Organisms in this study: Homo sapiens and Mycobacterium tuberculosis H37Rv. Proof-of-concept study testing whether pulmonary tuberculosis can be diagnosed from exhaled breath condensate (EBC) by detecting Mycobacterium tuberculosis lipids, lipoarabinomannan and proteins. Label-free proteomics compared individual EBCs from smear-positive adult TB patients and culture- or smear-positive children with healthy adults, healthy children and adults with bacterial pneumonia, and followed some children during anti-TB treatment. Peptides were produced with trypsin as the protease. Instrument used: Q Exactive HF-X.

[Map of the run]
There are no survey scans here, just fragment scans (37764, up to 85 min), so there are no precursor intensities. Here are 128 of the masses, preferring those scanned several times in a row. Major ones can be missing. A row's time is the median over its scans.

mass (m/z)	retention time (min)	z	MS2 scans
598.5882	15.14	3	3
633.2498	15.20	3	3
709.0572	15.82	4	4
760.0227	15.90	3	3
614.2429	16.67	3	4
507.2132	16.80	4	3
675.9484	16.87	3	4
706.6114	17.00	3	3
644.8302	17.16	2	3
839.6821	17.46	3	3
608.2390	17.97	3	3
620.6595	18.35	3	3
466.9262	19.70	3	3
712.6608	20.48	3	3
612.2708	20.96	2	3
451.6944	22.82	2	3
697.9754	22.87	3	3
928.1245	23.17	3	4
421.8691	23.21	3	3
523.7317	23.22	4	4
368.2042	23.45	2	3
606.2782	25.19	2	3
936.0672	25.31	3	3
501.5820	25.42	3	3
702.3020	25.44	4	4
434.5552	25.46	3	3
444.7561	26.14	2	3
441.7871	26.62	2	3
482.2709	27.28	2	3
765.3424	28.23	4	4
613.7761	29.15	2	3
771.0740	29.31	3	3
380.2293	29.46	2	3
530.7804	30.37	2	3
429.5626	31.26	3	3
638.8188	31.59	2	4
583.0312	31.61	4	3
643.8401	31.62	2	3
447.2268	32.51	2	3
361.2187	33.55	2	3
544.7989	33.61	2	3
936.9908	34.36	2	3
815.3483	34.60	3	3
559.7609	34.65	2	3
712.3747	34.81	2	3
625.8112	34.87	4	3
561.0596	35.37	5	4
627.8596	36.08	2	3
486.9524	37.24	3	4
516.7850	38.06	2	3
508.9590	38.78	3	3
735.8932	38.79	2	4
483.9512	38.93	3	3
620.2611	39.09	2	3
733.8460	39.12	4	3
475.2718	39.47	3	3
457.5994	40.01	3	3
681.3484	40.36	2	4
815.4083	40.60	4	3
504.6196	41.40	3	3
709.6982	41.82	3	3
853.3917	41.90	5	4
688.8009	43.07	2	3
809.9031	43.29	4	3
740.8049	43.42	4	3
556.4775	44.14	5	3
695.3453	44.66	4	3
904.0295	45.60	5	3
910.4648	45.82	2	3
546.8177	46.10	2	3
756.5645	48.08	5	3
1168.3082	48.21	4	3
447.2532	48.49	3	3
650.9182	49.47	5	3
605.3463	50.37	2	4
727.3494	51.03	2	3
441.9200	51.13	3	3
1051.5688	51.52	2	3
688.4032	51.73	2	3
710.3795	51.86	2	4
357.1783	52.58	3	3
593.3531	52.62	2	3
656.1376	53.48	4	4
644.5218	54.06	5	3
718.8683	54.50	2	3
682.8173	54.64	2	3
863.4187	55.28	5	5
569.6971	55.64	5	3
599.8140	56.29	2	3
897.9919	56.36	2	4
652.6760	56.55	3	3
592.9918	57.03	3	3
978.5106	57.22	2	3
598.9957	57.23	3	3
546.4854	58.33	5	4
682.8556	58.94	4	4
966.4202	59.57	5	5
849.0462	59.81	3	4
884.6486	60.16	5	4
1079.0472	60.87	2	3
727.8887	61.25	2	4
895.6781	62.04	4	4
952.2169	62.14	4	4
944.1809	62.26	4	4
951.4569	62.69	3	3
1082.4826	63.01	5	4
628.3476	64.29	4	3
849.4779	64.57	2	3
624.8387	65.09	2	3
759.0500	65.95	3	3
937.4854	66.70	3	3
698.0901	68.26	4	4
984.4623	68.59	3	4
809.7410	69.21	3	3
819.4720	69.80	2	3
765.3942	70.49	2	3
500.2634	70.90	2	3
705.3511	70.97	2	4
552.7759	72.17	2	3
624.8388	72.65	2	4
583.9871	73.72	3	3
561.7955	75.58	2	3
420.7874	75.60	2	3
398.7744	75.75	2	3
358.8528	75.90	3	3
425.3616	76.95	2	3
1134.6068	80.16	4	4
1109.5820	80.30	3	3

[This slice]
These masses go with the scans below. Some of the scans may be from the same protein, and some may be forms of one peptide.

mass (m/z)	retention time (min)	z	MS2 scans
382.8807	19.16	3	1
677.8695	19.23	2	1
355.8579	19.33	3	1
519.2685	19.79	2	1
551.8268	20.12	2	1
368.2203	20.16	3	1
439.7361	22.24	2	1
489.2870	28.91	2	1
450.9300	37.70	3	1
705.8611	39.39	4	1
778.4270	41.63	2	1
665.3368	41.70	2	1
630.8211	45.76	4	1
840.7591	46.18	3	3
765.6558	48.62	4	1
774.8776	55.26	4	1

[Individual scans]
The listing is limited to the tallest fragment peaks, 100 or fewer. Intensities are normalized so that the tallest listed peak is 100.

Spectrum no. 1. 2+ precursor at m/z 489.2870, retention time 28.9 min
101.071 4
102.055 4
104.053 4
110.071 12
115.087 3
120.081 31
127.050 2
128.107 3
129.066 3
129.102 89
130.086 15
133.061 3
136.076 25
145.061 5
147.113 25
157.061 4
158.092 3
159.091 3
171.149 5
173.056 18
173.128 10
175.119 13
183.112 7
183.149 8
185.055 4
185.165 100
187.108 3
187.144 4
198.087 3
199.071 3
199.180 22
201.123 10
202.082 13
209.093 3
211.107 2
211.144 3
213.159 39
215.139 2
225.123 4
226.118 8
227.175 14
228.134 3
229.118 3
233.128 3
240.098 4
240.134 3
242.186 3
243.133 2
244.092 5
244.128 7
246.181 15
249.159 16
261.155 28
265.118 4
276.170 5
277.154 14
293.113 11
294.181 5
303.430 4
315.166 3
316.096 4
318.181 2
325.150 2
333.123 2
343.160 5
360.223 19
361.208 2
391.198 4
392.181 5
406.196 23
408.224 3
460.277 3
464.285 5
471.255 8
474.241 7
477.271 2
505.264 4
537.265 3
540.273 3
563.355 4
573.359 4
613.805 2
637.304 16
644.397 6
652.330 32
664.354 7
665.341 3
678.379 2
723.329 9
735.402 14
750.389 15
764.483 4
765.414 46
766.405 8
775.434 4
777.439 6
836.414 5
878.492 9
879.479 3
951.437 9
Matches:
#1 VIIYEVNK: 99%
From: Immunoglobulin lambda-1 light chain (P0DOX8)
Interpreted peaks: 147.113 [y1+] | 261.155 [y2+] | 360.223 [y3+] | 652.330 [y5+] | 765.414 [y6+] | 878.492 [y7+] | 213.159 [b2+] | 129.102 [y1-H2O+] | 130.086 [y1-NH3+] | 244.128 [y2-NH3+] | 471.255 [y4-H2O+] | 185.165 [a2+] | 325.150 [internal EVN-H2O] | 343.160 [internal EVN] | 392.181 [internal YEV] | 406.196 [internal IYE] | 505.264 [internal IYEV] | 102.055 [imm(E)] | 136.076 [imm(Y)]

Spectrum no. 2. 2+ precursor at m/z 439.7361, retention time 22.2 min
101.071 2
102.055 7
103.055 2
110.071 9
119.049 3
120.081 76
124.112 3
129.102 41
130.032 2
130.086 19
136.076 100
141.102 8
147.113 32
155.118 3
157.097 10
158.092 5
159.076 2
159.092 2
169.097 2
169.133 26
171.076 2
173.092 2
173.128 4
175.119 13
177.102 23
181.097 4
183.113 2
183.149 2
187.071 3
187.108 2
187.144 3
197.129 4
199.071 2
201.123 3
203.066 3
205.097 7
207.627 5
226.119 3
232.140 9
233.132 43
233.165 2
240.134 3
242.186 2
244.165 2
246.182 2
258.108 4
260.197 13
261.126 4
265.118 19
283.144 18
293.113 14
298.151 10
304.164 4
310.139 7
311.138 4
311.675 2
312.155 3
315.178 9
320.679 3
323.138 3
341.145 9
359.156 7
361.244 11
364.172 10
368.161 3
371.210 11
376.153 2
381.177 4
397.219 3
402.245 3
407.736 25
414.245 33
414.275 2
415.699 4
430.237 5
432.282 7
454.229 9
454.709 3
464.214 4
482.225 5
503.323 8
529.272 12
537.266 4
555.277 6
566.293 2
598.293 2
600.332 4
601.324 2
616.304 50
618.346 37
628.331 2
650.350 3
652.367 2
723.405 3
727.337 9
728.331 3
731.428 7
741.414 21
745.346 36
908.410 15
Matches:
#1 M[Oxidation]IDAATLK: 99%
From: Fibrinogen gamma chain (FGG, P02679) (or a close relative)
Interpreted peaks: 147.113 [y1+] | 260.197 [y2+] | 361.244 [y3+] | 432.282 [y4+] | 503.323 [y5+] | 618.346 [y6+] | 731.428 [y7+] | 261.126 [b2+] | 376.153 [b3+] | 129.102 [y1-H2O+] | 130.086 [y1-NH3+] | 242.186 [y2-H2O+] | 414.275 [y4-H2O+] | 600.332 [y6-H2O+] | 601.324 [y6-NH3+] | 197.129 [b2-CH4SO+] | 312.155 [b3-CH4SO+] | 454.229 [b5-CH4SO+] | 555.277 [b6-CH4SO+] | 233.132 [a2+] | 407.736 [p-CH4SO++]

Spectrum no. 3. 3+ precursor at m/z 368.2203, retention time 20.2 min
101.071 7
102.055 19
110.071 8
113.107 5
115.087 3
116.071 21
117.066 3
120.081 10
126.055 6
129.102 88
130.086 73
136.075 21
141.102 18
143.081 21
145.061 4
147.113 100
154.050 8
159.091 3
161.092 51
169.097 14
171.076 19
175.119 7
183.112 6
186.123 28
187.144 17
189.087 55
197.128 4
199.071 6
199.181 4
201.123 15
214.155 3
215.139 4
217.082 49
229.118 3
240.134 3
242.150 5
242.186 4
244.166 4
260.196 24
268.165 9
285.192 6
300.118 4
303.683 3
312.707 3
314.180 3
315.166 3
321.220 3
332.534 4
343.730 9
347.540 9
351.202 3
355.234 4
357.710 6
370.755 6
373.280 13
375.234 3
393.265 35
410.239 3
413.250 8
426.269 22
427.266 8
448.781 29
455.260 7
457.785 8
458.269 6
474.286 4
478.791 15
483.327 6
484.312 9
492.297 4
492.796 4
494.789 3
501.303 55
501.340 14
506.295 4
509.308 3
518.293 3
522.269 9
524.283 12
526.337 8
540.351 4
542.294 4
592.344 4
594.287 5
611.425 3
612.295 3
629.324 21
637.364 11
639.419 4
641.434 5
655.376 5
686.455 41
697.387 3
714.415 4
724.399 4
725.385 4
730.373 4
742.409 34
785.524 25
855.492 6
Matches:
#1 TSEVK[Carbamidomethyl]QLIK: 90%
From: Fibrinogen gamma chain (FGG, P02679)
Interpreted peaks: 147.113 [y1+] | 260.196 [y2+] | 373.280 [y3+] | 187.144 [y3++] | 501.340 [y4+] | 686.455 [y5+] | 343.730 [y5++] | 785.524 [y6+] | 393.265 [y6++] | 457.785 [y7++] | 501.303 [y8++] | 189.087 [b2+] | 730.373 [b6+] | 129.102 [y1-H2O+] | 130.086 [y1-NH3+] | 242.186 [y2-H2O+] | 483.327 [y4-H2O+] | 484.312 [y4-NH3+] | 448.781 [y7-H2O++] | 492.297 [y8-H2O++] | 171.076 [b2-H2O+] | 300.118 [b3-H2O+] | 161.092 [a2+] | 199.071 [internal SE-H2O] | 201.123 [internal EV-CO] | 214.155 [internal QL-CO] | 217.082 [internal SE] | 229.118 [internal EV] | 242.150 [internal QL] | 285.192 [internal VK[Carbamidomethyl]] | 314.180 [internal K[Carbamidomethyl]Q] | 355.234 [internal QLI] | 413.250 [internal VK[Carbamidomethyl]Q] | 427.266 [internal K[Carbamidomethyl]QL] | 526.337 [internal VK[Carbamidomethyl]QL] | 540.351 [internal K[Carbamidomethyl]QLI] | 542.294 [internal EVK[Carbamidomethyl]Q] | 101.071 [imm(Q)] | 102.055 [imm(E)] | 492.796 [y8-H2O++ M+1]

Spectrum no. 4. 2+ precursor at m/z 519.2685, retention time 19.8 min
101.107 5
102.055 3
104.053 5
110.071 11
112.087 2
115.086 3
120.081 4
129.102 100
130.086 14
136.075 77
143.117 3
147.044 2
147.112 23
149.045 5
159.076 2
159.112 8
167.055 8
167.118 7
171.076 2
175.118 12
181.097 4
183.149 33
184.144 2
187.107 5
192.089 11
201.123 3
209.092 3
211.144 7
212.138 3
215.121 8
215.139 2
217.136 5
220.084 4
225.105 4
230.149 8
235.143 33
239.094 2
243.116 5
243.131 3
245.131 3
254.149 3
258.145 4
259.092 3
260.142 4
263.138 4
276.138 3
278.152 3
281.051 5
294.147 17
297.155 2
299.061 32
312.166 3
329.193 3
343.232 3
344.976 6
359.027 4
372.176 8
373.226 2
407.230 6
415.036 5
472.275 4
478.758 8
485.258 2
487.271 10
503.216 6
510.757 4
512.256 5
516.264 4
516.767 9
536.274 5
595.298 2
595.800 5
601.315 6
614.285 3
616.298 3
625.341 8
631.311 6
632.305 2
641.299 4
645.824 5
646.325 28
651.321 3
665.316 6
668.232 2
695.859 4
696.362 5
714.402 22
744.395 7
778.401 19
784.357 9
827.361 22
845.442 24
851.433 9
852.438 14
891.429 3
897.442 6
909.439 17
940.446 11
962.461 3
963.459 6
Matches:
#1 KMLEEIM[Oxidation]K: 90%
From: Fibrinogen gamma chain (FGG, P02679)
Interpreted peaks: 147.112 [y1+] | 294.147 [y2+] | 407.230 [y3+] | 536.274 [y4+] | 665.316 [y5+] | 778.401 [y6+] | 909.439 [y7+] | 260.142 [b2+] | 373.226 [b3+] | 631.311 [b5+] | 744.395 [b6+] | 891.429 [b7+] | 129.102 [y1-H2O+] | 130.086 [y1-NH3+] | 230.149 [y2-CH4SO+] | 276.138 [y2-H2O+] | 343.232 [y3-CH4SO+] | 472.275 [y4-CH4SO+] | 601.315 [y5-CH4SO+] | 714.402 [y6-CH4SO+] | 845.442 [y7-CH4SO+] | 243.116 [b2-NH3+] | 614.285 [b5-NH3+] | 101.107 [a1+] | 487.271 [p-CH4SO++] | 510.757 [p-NH3++] | 102.055 [imm(E)] | 104.053 [imm(M)]

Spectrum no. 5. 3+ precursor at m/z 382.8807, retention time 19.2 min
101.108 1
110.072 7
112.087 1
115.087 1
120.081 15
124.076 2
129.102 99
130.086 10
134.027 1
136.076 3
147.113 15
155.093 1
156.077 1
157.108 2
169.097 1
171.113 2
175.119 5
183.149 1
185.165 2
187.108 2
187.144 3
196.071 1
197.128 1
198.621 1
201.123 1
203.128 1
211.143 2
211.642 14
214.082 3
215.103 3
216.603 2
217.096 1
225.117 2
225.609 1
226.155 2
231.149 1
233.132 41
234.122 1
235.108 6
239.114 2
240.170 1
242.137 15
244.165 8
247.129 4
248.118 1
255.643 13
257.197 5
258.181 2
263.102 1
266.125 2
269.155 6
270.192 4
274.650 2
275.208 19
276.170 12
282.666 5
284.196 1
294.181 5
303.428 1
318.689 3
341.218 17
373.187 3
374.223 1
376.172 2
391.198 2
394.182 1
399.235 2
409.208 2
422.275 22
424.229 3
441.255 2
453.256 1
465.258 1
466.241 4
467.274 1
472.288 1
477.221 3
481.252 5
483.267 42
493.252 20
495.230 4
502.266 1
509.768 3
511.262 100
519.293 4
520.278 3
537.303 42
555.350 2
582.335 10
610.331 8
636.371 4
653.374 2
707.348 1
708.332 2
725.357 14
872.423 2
Matches:
#1 RLD[Dehydrated]GSVDFKK: 75%
#2 RLDGS[Dehydrated]VDFKK: 10%
From: Fibrinogen gamma chain (FGG, P02679)
Interpreted peaks (top candidate): 147.113 [y1+] | 275.208 [y2+] | 422.275 [y3+] | 211.642 [y3++] | 537.303 [y4+] | 269.155 [y4++] | 636.371 [y5+] | 318.689 [y5++] | 270.192 [b2+] | 424.229 [b4+] | 511.262 [b5+] | 610.331 [b6+] | 725.357 [b7+] | 872.423 [b8+] | 129.102 [y1-H2O+] | 130.086 [y1-NH3+] | 257.197 [y2-H2O+] | 258.181 [y2-NH3+] | 203.128 [y3-NH3++] | 519.293 [y4-H2O+] | 520.278 [y4-NH3+] | 493.252 [b5-H2O+] | 247.129 [b5-H2O++] | 707.348 [b7-H2O+] | 708.332 [b7-NH3+] | 483.267 [a5+] | 582.335 [a6+] | 169.097 [internal SV-H2O] | 187.108 [internal SV] | 215.103 [internal VD] | 235.108 [internal DF-CO] | 263.102 [internal DF] | 276.170 [internal FK] | 391.198 [internal DFK] | 101.108 [imm(K)] | 112.087 [imm(R-NH3)] | 120.081 [imm(F)]

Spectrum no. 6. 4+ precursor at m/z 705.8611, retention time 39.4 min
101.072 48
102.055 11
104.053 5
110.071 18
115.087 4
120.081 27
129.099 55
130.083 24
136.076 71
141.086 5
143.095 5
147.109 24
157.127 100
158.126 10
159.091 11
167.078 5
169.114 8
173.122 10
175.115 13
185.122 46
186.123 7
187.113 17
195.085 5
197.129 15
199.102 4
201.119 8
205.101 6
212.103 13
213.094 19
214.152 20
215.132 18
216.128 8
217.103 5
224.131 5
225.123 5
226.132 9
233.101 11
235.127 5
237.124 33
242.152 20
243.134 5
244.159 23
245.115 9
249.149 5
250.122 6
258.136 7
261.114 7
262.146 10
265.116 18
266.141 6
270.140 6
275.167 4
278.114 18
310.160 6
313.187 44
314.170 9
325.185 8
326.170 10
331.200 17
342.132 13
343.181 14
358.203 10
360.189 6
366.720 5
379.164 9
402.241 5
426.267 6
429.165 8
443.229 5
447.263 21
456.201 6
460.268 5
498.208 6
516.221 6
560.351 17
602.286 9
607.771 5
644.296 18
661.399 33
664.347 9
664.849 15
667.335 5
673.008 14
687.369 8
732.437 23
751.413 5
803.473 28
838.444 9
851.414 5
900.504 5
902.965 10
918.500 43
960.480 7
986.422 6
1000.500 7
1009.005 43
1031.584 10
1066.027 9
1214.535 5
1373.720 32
Matches:
#1 AIQLTYNPDESSKPNMIDAATLK[Carbamidomethyl]SR: 75%
#2 something else: 25%
From: Fibrinogen gamma chain (FGG, P02679), if the peptide is right
Interpreted peaks: 447.263 [y3+] | 560.351 [y4+] | 661.399 [y5+] | 331.200 [y5++] | 732.437 [y6+] | 366.720 [y6++] | 803.473 [y7+] | 402.241 [y7++] | 918.500 [y8+] | 1031.584 [y9+] | 1373.720 [y12+] | 687.369 [y12++] | 751.413 [y13++] | 838.444 [y15++] | 902.965 [y16++] | 960.480 [y17++] | 1009.005 [y18++] | 673.008 [y18+++] | 1066.027 [y19++] | 313.187 [b3+] | 426.267 [b4+] | 215.132 [y3-H2O++] | 1000.500 [y18-NH3++] | 342.132 [internal PDE] | 379.164 [internal TYN] | 429.165 [internal PDES] | 101.072 [imm(Q)] | 102.055 [imm(E)] | 104.053 [imm(M)] | 136.076 [imm(Y)]

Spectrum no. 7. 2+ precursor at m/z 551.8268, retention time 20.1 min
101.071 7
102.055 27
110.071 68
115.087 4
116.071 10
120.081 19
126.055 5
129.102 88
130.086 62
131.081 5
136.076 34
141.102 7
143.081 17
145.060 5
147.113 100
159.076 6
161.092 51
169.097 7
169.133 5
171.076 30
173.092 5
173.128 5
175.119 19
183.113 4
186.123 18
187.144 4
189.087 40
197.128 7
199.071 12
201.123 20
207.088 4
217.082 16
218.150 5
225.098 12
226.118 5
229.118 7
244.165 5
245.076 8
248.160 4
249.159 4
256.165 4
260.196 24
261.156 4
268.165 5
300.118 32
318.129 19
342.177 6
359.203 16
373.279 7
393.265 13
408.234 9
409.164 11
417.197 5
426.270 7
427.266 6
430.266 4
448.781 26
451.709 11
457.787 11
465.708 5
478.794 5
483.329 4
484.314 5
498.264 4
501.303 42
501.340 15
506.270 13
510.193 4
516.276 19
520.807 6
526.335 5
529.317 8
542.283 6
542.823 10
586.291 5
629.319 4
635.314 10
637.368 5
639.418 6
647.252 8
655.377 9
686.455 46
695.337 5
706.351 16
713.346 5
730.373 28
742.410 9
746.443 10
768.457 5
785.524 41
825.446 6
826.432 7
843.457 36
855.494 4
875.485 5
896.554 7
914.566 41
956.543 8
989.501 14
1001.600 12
Same neutral mass as scan 3, in a different charge state and at about the same time. The peaks in common include that scan's y2+, y3+, y4+, y5+, y6+, y6++, y7++ and y8++.
Matches:
#1 TSEVK[Carbamidomethyl]QLIK: 90%
From: Fibrinogen gamma chain (FGG, P02679)
Interpreted peaks: 147.113 [y1+] | 260.196 [y2+] | 373.279 [y3+] | 501.340 [y4+] | 686.455 [y5+] | 785.524 [y6+] | 393.265 [y6++] | 914.566 [y7+] | 457.787 [y7++] | 1001.600 [y8+] | 501.303 [y8++] | 189.087 [b2+] | 318.129 [b3+] | 417.197 [b4+] | 730.373 [b6+] | 843.457 [b7+] | 956.543 [b8+] | 129.102 [y1-H2O+] | 130.086 [y1-NH3+] | 483.329 [y4-H2O+] | 484.314 [y4-NH3+] | 896.554 [y7-H2O+] | 448.781 [y7-H2O++] | 171.076 [b2-H2O+] | 300.118 [b3-H2O+] | 713.346 [b6-NH3+] | 825.446 [b7-H2O+] | 826.432 [b7-NH3+] | 161.092 [a2+] | 542.823 [p-H2O++] | 199.071 [internal SE-H2O] | 201.123 [internal EV-CO] | 217.082 [internal SE] | 229.118 [internal EV] | 427.266 [internal K[Carbamidomethyl]QL] | 526.335 [internal VK[Carbamidomethyl]QL] | 101.071 [imm(Q)] | 102.055 [imm(E)]

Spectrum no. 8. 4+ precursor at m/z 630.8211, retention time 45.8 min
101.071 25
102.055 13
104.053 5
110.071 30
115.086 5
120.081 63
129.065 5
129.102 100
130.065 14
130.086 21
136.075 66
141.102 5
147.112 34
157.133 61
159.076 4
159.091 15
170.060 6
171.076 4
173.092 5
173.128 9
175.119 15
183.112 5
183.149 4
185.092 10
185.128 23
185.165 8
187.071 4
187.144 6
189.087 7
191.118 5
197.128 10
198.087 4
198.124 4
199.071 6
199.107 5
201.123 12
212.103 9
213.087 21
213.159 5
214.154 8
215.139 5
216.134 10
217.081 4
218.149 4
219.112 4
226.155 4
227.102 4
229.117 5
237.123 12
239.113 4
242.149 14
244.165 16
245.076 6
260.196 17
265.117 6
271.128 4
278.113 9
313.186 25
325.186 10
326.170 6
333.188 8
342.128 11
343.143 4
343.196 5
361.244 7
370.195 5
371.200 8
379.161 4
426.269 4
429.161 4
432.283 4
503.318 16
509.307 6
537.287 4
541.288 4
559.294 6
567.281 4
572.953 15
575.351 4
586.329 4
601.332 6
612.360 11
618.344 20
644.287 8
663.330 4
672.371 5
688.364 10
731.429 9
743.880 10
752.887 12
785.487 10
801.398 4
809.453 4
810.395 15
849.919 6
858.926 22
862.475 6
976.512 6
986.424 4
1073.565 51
Against scan 2, this peptide measures about 1641.80 Da heavier. Shared peaks include scan 2's y1+, y2+, y3+, y4+, y5+, y6+ and y7+.
Matches:
#1 AIQLTYNPDESSKPNMIDAATLK: 99%
From: Fibrinogen gamma chain (FGG, P02679)
Interpreted peaks: 147.112 [y1+] | 260.196 [y2+] | 361.244 [y3+] | 432.283 [y4+] | 503.318 [y5+] | 618.344 [y6+] | 731.429 [y7+] | 862.475 [y8+] | 976.512 [y9+] | 1073.565 [y10+] | 537.287 [y10++] | 601.332 [y11++] | 688.364 [y13++] | 752.887 [y14++] | 810.395 [y15++] | 858.926 [y16++] | 572.953 [y16+++] | 185.128 [b2+] | 313.186 [b3+] | 426.269 [b4+] | 129.102 [y1-H2O+] | 130.086 [y1-NH3+] | 743.880 [y14-H2O++] | 801.398 [y15-H2O++] | 849.919 [y16-H2O++] | 509.307 [b5-H2O+] | 672.371 [b6-H2O+] | 157.133 [a2+] | 159.076 [internal DA-CO] | 173.092 [internal AT] | 185.092 [internal PD-CO] | 187.071 [internal DA] | 187.144 [internal LT-CO] | 189.087 [internal ES-CO] | 197.128 [internal LT-H2O] | 198.124 [internal SK-H2O] | 199.071 [internal ES-H2O] | 201.123 [internal ID-CO] | 212.103 [internal NP] | 213.087 [internal PD] | 214.154 [internal IQ-CO] | 215.139 [internal LT] | 216.134 [internal SK] | 217.081 [internal ES] | 226.155 [internal KP] | 229.117 [internal ID] | 237.123 [internal TY-CO] | 242.149 [internal IQ] | 245.076 [internal DE] | 265.117 [internal TY] | 278.113 [internal YN] | 325.186 [internal QLT-H2O] | 342.128 [internal PDE] | 343.143 [internal PNM] | 343.196 [internal QLT] | 379.161 [internal TYN] | 429.161 [internal PDES] | 644.287 [internal PDESSK] | 101.071 [imm(Q)] | 102.055 [imm(E)] | 104.053 [imm(M)] | 136.075 [imm(Y)]

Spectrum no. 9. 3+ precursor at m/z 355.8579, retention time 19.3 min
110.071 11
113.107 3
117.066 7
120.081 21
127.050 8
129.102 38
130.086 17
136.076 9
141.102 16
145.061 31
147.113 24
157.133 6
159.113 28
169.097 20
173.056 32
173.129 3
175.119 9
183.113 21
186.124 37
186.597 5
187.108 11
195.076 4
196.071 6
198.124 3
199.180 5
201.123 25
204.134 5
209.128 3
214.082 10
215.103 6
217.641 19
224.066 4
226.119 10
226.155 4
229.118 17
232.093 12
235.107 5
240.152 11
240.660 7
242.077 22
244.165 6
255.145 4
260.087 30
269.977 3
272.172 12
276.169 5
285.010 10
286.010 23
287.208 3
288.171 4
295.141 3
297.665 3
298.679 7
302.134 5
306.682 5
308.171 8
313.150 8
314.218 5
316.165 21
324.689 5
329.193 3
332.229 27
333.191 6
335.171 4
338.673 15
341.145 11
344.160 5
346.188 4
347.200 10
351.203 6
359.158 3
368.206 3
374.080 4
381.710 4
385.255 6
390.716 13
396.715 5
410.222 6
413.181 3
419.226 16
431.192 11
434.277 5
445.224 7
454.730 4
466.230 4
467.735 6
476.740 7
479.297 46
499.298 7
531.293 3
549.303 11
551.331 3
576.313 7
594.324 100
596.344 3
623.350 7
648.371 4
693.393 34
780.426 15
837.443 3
Matches:
#1 LDGSVDFK[Carbamidomethyl]K: 70%
#2 something else: 30%
From: Fibrinogen gamma chain (FGG, P02679), if the peptide is right
Interpreted peaks: 147.113 [y1+] | 332.229 [y2+] | 479.297 [y3+] | 240.152 [y3++] | 594.324 [y4+] | 297.665 [y4++] | 693.393 [y5+] | 347.200 [y5++] | 780.426 [y6+] | 390.716 [y6++] | 837.443 [y7+] | 419.226 [y7++] | 476.740 [y8++] | 229.118 [b2+] | 129.102 [y1-H2O+] | 130.086 [y1-NH3+] | 314.218 [y2-H2O+] | 576.313 [y4-H2O+] | 381.710 [y6-H2O++] | 410.222 [y7-H2O++] | 467.735 [y8-H2O++] | 201.123 [a2+] | 242.077 [internal DGS-H2O] | 260.087 [internal DGS] | 302.134 [internal SVD] | 359.158 [internal DGSV] | 120.081 [imm(F)]

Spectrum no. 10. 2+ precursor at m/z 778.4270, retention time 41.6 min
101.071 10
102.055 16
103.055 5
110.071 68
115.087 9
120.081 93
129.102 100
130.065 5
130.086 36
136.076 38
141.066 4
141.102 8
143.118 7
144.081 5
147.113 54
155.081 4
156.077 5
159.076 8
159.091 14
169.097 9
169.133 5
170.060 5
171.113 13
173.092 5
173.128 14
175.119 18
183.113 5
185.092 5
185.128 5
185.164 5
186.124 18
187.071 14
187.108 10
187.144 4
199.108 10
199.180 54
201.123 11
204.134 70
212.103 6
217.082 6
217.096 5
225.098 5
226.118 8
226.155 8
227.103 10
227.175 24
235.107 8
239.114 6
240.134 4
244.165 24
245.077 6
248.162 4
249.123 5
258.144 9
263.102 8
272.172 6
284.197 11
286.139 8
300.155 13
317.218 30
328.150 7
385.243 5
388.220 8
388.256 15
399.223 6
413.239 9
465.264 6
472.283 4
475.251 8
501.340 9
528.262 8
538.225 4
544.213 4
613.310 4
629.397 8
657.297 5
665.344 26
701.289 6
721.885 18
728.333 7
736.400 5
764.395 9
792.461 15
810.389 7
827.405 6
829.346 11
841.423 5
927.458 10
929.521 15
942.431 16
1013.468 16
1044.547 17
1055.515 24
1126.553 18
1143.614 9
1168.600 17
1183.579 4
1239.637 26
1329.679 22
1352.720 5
Matches:
#1 LLGEVDHYQLALGK: 99%
From: Ficolin-3 (FCN3, O75636)
Interpreted peaks: 147.113 [y1+] | 204.134 [y2+] | 317.218 [y3+] | 388.256 [y4+] | 501.340 [y5+] | 629.397 [y6+] | 792.461 [y7+] | 929.521 [y8+] | 465.264 [y8++] | 1044.547 [y9+] | 1143.614 [y10+] | 1329.679 [y12+] | 665.344 [y12++] | 721.885 [y13++] | 227.175 [b2+] | 284.197 [b3+] | 413.239 [b4+] | 764.395 [b7+] | 927.458 [b8+] | 1055.515 [b9+] | 528.262 [b9++] | 1168.600 [b10+] | 1239.637 [b11+] | 1352.720 [b12+] | 129.102 [y1-H2O+] | 130.086 [y1-NH3+] | 186.124 [y2-H2O+] | 187.108 [y2-NH3+] | 388.220 [y7-NH3++] | 199.180 [a2+] | 385.243 [a4+] | 736.400 [a7+] | 143.118 [internal LG-CO] | 159.076 [internal GE-CO] | 171.113 [internal LG] | 185.128 [internal LA] | 187.071 [internal GE] | 286.139 [internal GEV] | 300.155 [internal LGE] | 399.223 [internal LGEV] | 544.213 [internal DHYQ] | 101.071 [imm(Q)] | 102.055 [imm(E)] | 110.071 [imm(H)] | 136.076 [imm(Y)]

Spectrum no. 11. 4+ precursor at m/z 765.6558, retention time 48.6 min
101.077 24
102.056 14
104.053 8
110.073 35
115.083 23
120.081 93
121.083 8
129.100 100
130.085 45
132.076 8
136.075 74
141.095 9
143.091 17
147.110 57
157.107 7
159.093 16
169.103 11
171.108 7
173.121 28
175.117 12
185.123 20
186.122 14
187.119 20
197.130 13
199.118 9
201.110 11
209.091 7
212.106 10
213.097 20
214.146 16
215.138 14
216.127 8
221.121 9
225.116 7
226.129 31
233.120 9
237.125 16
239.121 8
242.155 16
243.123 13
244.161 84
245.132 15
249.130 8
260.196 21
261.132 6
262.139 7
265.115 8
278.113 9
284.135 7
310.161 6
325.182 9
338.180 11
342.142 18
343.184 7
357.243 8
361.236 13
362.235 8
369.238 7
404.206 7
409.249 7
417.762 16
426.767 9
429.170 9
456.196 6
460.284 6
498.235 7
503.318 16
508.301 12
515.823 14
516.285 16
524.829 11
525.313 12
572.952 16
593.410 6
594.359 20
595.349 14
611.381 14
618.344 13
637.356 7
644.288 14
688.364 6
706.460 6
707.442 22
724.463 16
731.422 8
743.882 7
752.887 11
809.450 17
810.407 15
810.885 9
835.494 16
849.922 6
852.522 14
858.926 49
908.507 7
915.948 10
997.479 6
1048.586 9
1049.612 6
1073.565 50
Against scan 8, this peptide measures about 539.34 Da heavier. Shared peaks include scan 8's y6+, y7+, y10+, y13++, y14++, y15++, y16++ and y16+++. Shifted by that mass: scan 8's b2+ to 724.463 (b6+ here), b3+ to 852.522 (b7+ here).
Matches:
#1 QLIK[Carbamidomethyl]AIQLTYNPDESSKPNMIDAATLK: 55%
#2 [Carbamidomethyl]-QLIKAIQLTYNPDESSKPNMIDAATLK: 15%
#3 something else: 30%
From: Fibrinogen gamma chain (FGG, P02679), if the peptide is right
Interpreted peaks (top candidate): 147.110 [y1+] | 260.196 [y2+] | 503.318 [y5+] | 618.344 [y6+] | 731.422 [y7+] | 1073.565 [y10+] | 688.364 [y13++] | 752.887 [y14++] | 810.407 [y15++] | 858.926 [y16++] | 572.952 [y16+++] | 915.948 [y17++] | 997.479 [y18++] | 611.381 [b5+] | 724.463 [b6+] | 852.522 [b7+] | 426.767 [b7++] | 129.100 [y1-H2O+] | 130.085 [y1-NH3+] | 743.882 [y14-H2O++] | 849.922 [y16-H2O++] | 594.359 [b5-NH3+] | 706.460 [b6-H2O+] | 707.442 [b6-NH3+] | 835.494 [b7-NH3+] | 417.762 [b7-H2O++] | 524.829 [b9-H2O++] | 525.313 [b9-NH3++] | 644.288 [internal PDESSK] | 102.056 [imm(E)] | 104.053 [imm(M)] | 136.075 [imm(Y)]

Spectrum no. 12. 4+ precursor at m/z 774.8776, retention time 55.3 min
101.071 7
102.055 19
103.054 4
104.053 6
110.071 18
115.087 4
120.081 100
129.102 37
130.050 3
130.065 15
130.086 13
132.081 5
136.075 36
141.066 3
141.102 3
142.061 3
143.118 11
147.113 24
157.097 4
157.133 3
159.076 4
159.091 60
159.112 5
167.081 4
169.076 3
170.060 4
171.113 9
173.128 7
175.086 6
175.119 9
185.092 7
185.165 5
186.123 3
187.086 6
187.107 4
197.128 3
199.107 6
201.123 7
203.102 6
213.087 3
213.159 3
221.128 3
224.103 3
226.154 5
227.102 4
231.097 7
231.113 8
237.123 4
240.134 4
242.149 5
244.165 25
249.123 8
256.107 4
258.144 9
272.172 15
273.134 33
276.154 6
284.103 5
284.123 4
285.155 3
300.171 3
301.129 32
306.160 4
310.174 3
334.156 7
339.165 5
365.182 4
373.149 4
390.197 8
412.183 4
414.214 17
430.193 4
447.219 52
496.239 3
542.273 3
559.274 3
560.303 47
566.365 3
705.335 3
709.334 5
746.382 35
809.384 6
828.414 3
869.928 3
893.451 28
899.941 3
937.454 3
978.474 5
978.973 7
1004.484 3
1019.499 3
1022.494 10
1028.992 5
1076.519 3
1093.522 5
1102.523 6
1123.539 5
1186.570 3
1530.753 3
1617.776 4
Matches:
#1 NWIQYK[Carbamidomethyl]EGFGHLSPTGTTEFWLGNEK: 65%
#2 NWIQYKE[Carbamidomethyl]GFGHLSPTGTTEFWLGNEK: 5%
#3 something else: 30%
From: Fibrinogen gamma chain (FGG, P02679), if the peptide is right
Interpreted peaks (top candidate): 147.113 [y1+] | 276.154 [y2+] | 390.197 [y3+] | 447.219 [y4+] | 560.303 [y5+] | 746.382 [y6+] | 893.451 [y7+] | 1022.494 [y8+] | 1123.539 [y9+] | 937.454 [y17++] | 301.129 [b2+] | 414.214 [b3+] | 542.273 [b4+] | 705.335 [b5+] | 1019.499 [b7+] | 1076.519 [b8+] | 709.334 [b11++] | 1530.753 [b12+] | 1617.776 [b13+] | 1102.523 [b19++] | 129.102 [y1-H2O+] | 130.086 [y1-NH3+] | 258.144 [y2-H2O+] | 430.193 [y4-NH3+] | 365.182 [y6-NH3++] | 1004.484 [y8-H2O+] | 284.103 [b2-NH3+] | 978.474 [b17-H2O++] | 978.973 [b17-NH3++] | 1028.992 [b18-H2O++] | 1093.522 [b19-H2O++] | 273.134 [a2+] | 141.066 [internal TG-H2O] | 143.118 [internal LG-CO] | 157.097 [internal SP-CO] | 159.076 [internal TG] | 167.081 [internal SP-H2O] | 171.113 [internal LG] | 173.128 [internal LS-CO] | 185.092 [internal SP] | 199.107 [internal PT] | 201.123 [internal LS] | 203.102 [internal TT] | 213.087 [internal TE-H2O] | 231.097 [internal TE] | 242.149 [internal IQ] | 285.155 [internal LGN] | 300.171 [internal WI] | 306.160 [internal FW-CO] | 334.156 [internal FW] | 101.071 [imm(Q)] | 102.055 [imm(E)] | 110.071 [imm(H)] | 120.081 [imm(F)] | 136.075 [imm(Y)] | 159.091 [imm(W)]

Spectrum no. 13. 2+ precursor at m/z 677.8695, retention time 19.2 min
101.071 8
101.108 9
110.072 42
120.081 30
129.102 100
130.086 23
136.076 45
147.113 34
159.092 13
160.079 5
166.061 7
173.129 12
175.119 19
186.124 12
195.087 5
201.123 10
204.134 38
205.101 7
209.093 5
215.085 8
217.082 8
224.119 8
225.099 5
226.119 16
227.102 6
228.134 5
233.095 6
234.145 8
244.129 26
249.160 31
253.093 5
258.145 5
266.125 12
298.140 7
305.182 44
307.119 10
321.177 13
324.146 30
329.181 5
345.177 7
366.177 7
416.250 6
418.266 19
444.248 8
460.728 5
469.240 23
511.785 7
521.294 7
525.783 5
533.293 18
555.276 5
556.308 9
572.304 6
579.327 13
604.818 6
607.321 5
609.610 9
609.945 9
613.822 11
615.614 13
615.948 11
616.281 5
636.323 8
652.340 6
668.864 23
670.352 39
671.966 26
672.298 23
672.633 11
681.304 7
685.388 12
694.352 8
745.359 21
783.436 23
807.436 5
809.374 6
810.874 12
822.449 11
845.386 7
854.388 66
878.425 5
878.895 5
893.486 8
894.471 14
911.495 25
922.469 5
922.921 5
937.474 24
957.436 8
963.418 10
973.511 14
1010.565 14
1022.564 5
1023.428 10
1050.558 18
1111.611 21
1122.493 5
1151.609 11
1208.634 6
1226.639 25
Matches:
#1 KDTVQIHDITGK: 99%
From: Fibrinogen gamma chain (FGG, P02679)
Interpreted peaks: 147.113 [y1+] | 204.134 [y2+] | 305.182 [y3+] | 418.266 [y4+] | 533.293 [y5+] | 670.352 [y6+] | 783.436 [y7+] | 911.495 [y8+] | 1010.565 [y9+] | 1111.611 [y10+] | 556.308 [y10++] | 1226.639 [y11+] | 613.822 [y11++] | 244.129 [b2+] | 345.177 [b3+] | 444.248 [b4+] | 572.304 [b5+] | 685.388 [b6+] | 822.449 [b7+] | 937.474 [b8+] | 469.240 [b8++] | 1050.558 [b9+] | 525.783 [b9++] | 1151.609 [b10+] | 1208.634 [b11+] | 604.818 [b11++] | 129.102 [y1-H2O+] | 130.086 [y1-NH3+] | 186.124 [y2-H2O+] | 652.340 [y6-H2O+] | 893.486 [y8-H2O+] | 894.471 [y8-NH3+] | 226.119 [b2-H2O+] | 227.102 [b2-NH3+] | 555.276 [b5-NH3+] | 460.728 [b8-NH3++] | 101.108 [a1+] | 416.250 [a4+] | 1022.564 [a9+] | 668.864 [p-H2O++] | 173.129 [internal TV-CO] | 201.123 [internal TV] | 217.082 [internal DT] | 225.099 [internal HD-CO] | 228.134 [internal VQ] | 253.093 [internal HD] | 329.181 [internal TVQ] | 366.177 [internal IHD] | 101.071 [imm(Q)] | 110.072 [imm(H)]

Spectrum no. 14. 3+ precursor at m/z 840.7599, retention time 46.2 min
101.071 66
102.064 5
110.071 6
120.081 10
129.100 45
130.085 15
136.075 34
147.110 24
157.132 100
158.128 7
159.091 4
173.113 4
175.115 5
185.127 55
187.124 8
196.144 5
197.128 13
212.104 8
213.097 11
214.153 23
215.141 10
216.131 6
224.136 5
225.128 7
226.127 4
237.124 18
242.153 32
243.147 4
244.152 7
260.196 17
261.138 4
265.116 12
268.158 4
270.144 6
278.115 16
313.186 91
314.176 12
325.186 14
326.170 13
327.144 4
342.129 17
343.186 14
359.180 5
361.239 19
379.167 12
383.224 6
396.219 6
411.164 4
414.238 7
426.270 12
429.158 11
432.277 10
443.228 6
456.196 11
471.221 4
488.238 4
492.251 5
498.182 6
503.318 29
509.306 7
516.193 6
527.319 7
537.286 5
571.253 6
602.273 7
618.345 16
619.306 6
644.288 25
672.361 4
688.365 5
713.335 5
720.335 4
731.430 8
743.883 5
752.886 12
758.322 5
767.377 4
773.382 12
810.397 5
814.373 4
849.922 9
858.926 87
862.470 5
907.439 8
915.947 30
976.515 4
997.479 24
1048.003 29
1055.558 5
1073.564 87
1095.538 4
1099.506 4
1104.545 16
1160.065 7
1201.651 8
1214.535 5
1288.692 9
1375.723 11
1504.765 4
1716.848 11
Same neutral mass as scan 8, at another charge and at about the same time. The peaks in common include scan 8's y8+, y9+, y10+, y10++, y13++, y14++, y15++ and y16++.
Matches:
#1 AIQLTYNPDESSKPNMIDAATLK: 99%
From: Fibrinogen gamma chain (FGG, P02679)
Interpreted peaks: 147.110 [y1+] | 260.196 [y2+] | 432.277 [y4+] | 503.318 [y5+] | 618.345 [y6+] | 731.430 [y7+] | 862.470 [y8+] | 976.515 [y9+] | 1073.564 [y10+] | 537.286 [y10++] | 1201.651 [y11+] | 1288.692 [y12+] | 1375.723 [y13+] | 688.365 [y13++] | 1504.765 [y14+] | 752.886 [y14++] | 810.397 [y15++] | 1716.848 [y16+] | 858.926 [y16++] | 915.947 [y17++] | 997.479 [y18++] | 1048.003 [y19++] | 1104.545 [y20++] | 185.127 [b2+] | 313.186 [b3+] | 426.270 [b4+] | 527.319 [b5+] | 130.085 [y1-NH3+] | 1055.558 [y10-H2O+] | 743.883 [y14-H2O++] | 849.922 [y16-H2O++] | 907.439 [y17-NH3++] | 1095.538 [y20-H2O++] | 1160.065 [y21-NH3++] | 509.306 [b5-H2O+] | 157.132 [a2+] | 197.128 [internal LT-H2O] | 212.104 [internal NP] | 215.141 [internal LT] | 237.124 [internal TY-CO] | 265.116 [internal TY] | 278.115 [internal YN] | 342.129 [internal PDE] | 429.158 [internal PDES] | 516.193 [internal PDESS] | 571.253 [internal PNMID] | 644.288 [internal PDESSK] | 101.071 [imm(Q)] | 136.075 [imm(Y)]

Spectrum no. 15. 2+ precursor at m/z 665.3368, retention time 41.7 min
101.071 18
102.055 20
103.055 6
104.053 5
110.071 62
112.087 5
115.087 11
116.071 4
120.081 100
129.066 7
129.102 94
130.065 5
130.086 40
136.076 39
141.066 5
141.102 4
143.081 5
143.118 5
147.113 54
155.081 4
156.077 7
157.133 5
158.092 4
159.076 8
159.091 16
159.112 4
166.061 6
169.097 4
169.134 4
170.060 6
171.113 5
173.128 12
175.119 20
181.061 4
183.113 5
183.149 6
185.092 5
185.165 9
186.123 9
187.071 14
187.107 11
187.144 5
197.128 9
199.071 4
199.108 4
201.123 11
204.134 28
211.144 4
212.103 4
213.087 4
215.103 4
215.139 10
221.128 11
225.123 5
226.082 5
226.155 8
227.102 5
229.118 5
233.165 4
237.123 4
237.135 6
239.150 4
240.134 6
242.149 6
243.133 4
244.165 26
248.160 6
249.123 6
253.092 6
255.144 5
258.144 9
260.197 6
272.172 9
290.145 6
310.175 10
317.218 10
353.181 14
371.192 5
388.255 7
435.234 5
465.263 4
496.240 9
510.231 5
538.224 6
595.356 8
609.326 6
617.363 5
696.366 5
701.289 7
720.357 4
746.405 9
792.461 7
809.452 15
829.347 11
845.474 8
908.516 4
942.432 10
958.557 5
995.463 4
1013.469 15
Relative to scan 10, the neutral mass is about 226.18 Da lighter. Shared peaks include that scan's y1+, y2+, y3+, y4+, y7+ and y8++. Shifted by that mass: that scan's b7+ to 538.224 (b5+ here), b8+ to 701.289 (b6+ here), b9+ to 829.347 (b7+ here), b10+ to 942.432 (b8+ here), b11+ to 1013.469 (b9+ here).
Matches:
#1 GEVDHYQLALGK: 90%
From: Ficolin-3 (FCN3, O75636)
Interpreted peaks: 147.113 [y1+] | 204.134 [y2+] | 317.218 [y3+] | 388.255 [y4+] | 792.461 [y7+] | 465.263 [y8++] | 187.071 [b2+] | 538.224 [b5+] | 701.289 [b6+] | 829.347 [b7+] | 942.432 [b8+] | 1013.469 [b9+] | 129.102 [y1-H2O+] | 130.086 [y1-NH3+] | 186.123 [y2-H2O+] | 187.107 [y2-NH3+] | 995.463 [b9-H2O+] | 159.076 [a2+] | 258.144 [a3+] | 510.231 [a5+] | 242.149 [internal ALG] | 101.071 [imm(Q)] | 102.055 [imm(E)] | 110.071 [imm(H)] | 136.076 [imm(Y)]

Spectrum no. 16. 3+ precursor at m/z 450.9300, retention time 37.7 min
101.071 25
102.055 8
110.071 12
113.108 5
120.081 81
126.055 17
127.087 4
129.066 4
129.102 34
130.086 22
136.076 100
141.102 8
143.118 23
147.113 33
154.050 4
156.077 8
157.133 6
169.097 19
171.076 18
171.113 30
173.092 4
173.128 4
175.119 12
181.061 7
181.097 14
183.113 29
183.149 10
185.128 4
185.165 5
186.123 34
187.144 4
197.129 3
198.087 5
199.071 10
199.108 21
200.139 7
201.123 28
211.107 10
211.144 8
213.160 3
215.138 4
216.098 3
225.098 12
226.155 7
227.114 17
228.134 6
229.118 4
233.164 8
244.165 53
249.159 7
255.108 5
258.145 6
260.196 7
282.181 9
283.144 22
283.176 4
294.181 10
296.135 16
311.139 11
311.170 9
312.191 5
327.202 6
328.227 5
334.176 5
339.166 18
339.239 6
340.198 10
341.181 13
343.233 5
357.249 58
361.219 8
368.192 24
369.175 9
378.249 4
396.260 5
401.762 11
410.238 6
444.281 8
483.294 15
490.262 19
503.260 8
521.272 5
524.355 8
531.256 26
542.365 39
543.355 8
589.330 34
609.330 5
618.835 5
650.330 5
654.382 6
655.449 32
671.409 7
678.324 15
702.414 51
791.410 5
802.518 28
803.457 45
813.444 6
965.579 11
Matches:
#1 QSGLYFIK[Carbamidomethyl]PLK: 90%
From: Fibrinogen gamma chain (FGG, P02679)
Interpreted peaks: 147.113 [y1+] | 260.196 [y2+] | 357.249 [y3+] | 542.365 [y4+] | 655.449 [y5+] | 328.227 [y5++] | 802.518 [y6+] | 401.762 [y6++] | 965.579 [y7+] | 483.294 [y7++] | 216.098 [b2+] | 129.102 [y1-H2O+] | 130.086 [y1-NH3+] | 339.239 [y3-H2O+] | 524.355 [y4-H2O+] | 198.087 [b2-H2O+] | 199.071 [b2-NH3+] | 255.108 [b3-H2O+] | 368.192 [b4-H2O+] | 369.175 [b4-NH3+] | 531.256 [b5-H2O+] | 678.324 [b6-H2O+] | 791.410 [b7-H2O+] | 101.071 [a1+] | 258.145 [internal SGL] | 334.176 [internal GLY] | 396.260 [internal IK[Carbamidomethyl]P] | 120.081 [imm(F)] | 136.076 [imm(Y)]

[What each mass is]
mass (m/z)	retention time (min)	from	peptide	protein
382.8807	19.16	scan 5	RLD[Dehydrated]GSVDFKK (site uncertain)	FGG
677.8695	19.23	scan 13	KDTVQIHDITGK	FGG
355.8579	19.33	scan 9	LDGSVDFK[Carbamidomethyl]K (uncertain)	FGG, if the peptide is right
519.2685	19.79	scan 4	KMLEEIM[Oxidation]K	FGG
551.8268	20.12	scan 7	TSEVK[Carbamidomethyl]QLIK	FGG
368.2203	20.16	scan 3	TSEVK[Carbamidomethyl]QLIK	FGG
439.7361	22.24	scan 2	M[Oxidation]IDAATLK	FGG (or a close relative)
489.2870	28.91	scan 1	VIIYEVNK	Immunoglobulin lambda-1 light chain (P0DOX8)
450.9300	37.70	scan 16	QSGLYFIK[Carbamidomethyl]PLK	FGG
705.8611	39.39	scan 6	AIQLTYNPDESSKPNMIDAATLK[Carbamidomethyl]SR (uncertain)	FGG, if the peptide is right
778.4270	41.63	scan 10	LLGEVDHYQLALGK	FCN3
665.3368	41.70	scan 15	GEVDHYQLALGK	FCN3
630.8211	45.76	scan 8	AIQLTYNPDESSKPNMIDAATLK	FGG
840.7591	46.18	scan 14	AIQLTYNPDESSKPNMIDAATLK	FGG
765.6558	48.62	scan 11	QLIK[Carbamidomethyl]AIQLTYNPDESSKPNMIDAATLK (uncertain)	FGG, if the peptide is right
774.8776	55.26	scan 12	NWIQYK[Carbamidomethyl]EGFGHLSPTGTTEFWLGNEK (uncertain)	FGG, if the peptide is right

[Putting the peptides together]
- Scans 2, 3, 4, 5, 7, 8, 13, 14 and 16: 7 peptides of Fibrinogen gamma chain (FGG, P02679). These scans cover residues 80-111, 114-121, 166-177, 189-199 and 223-232 of its 453 residues. 1 of the peptides could also come from a close relative. Scans 6, 9, 11 and 12 may belong here too.
- Scans 10 and 15: 2 peptides of Ficolin-3 (FCN3, O75636). These scans cover residues 200-213 of its 299 residues.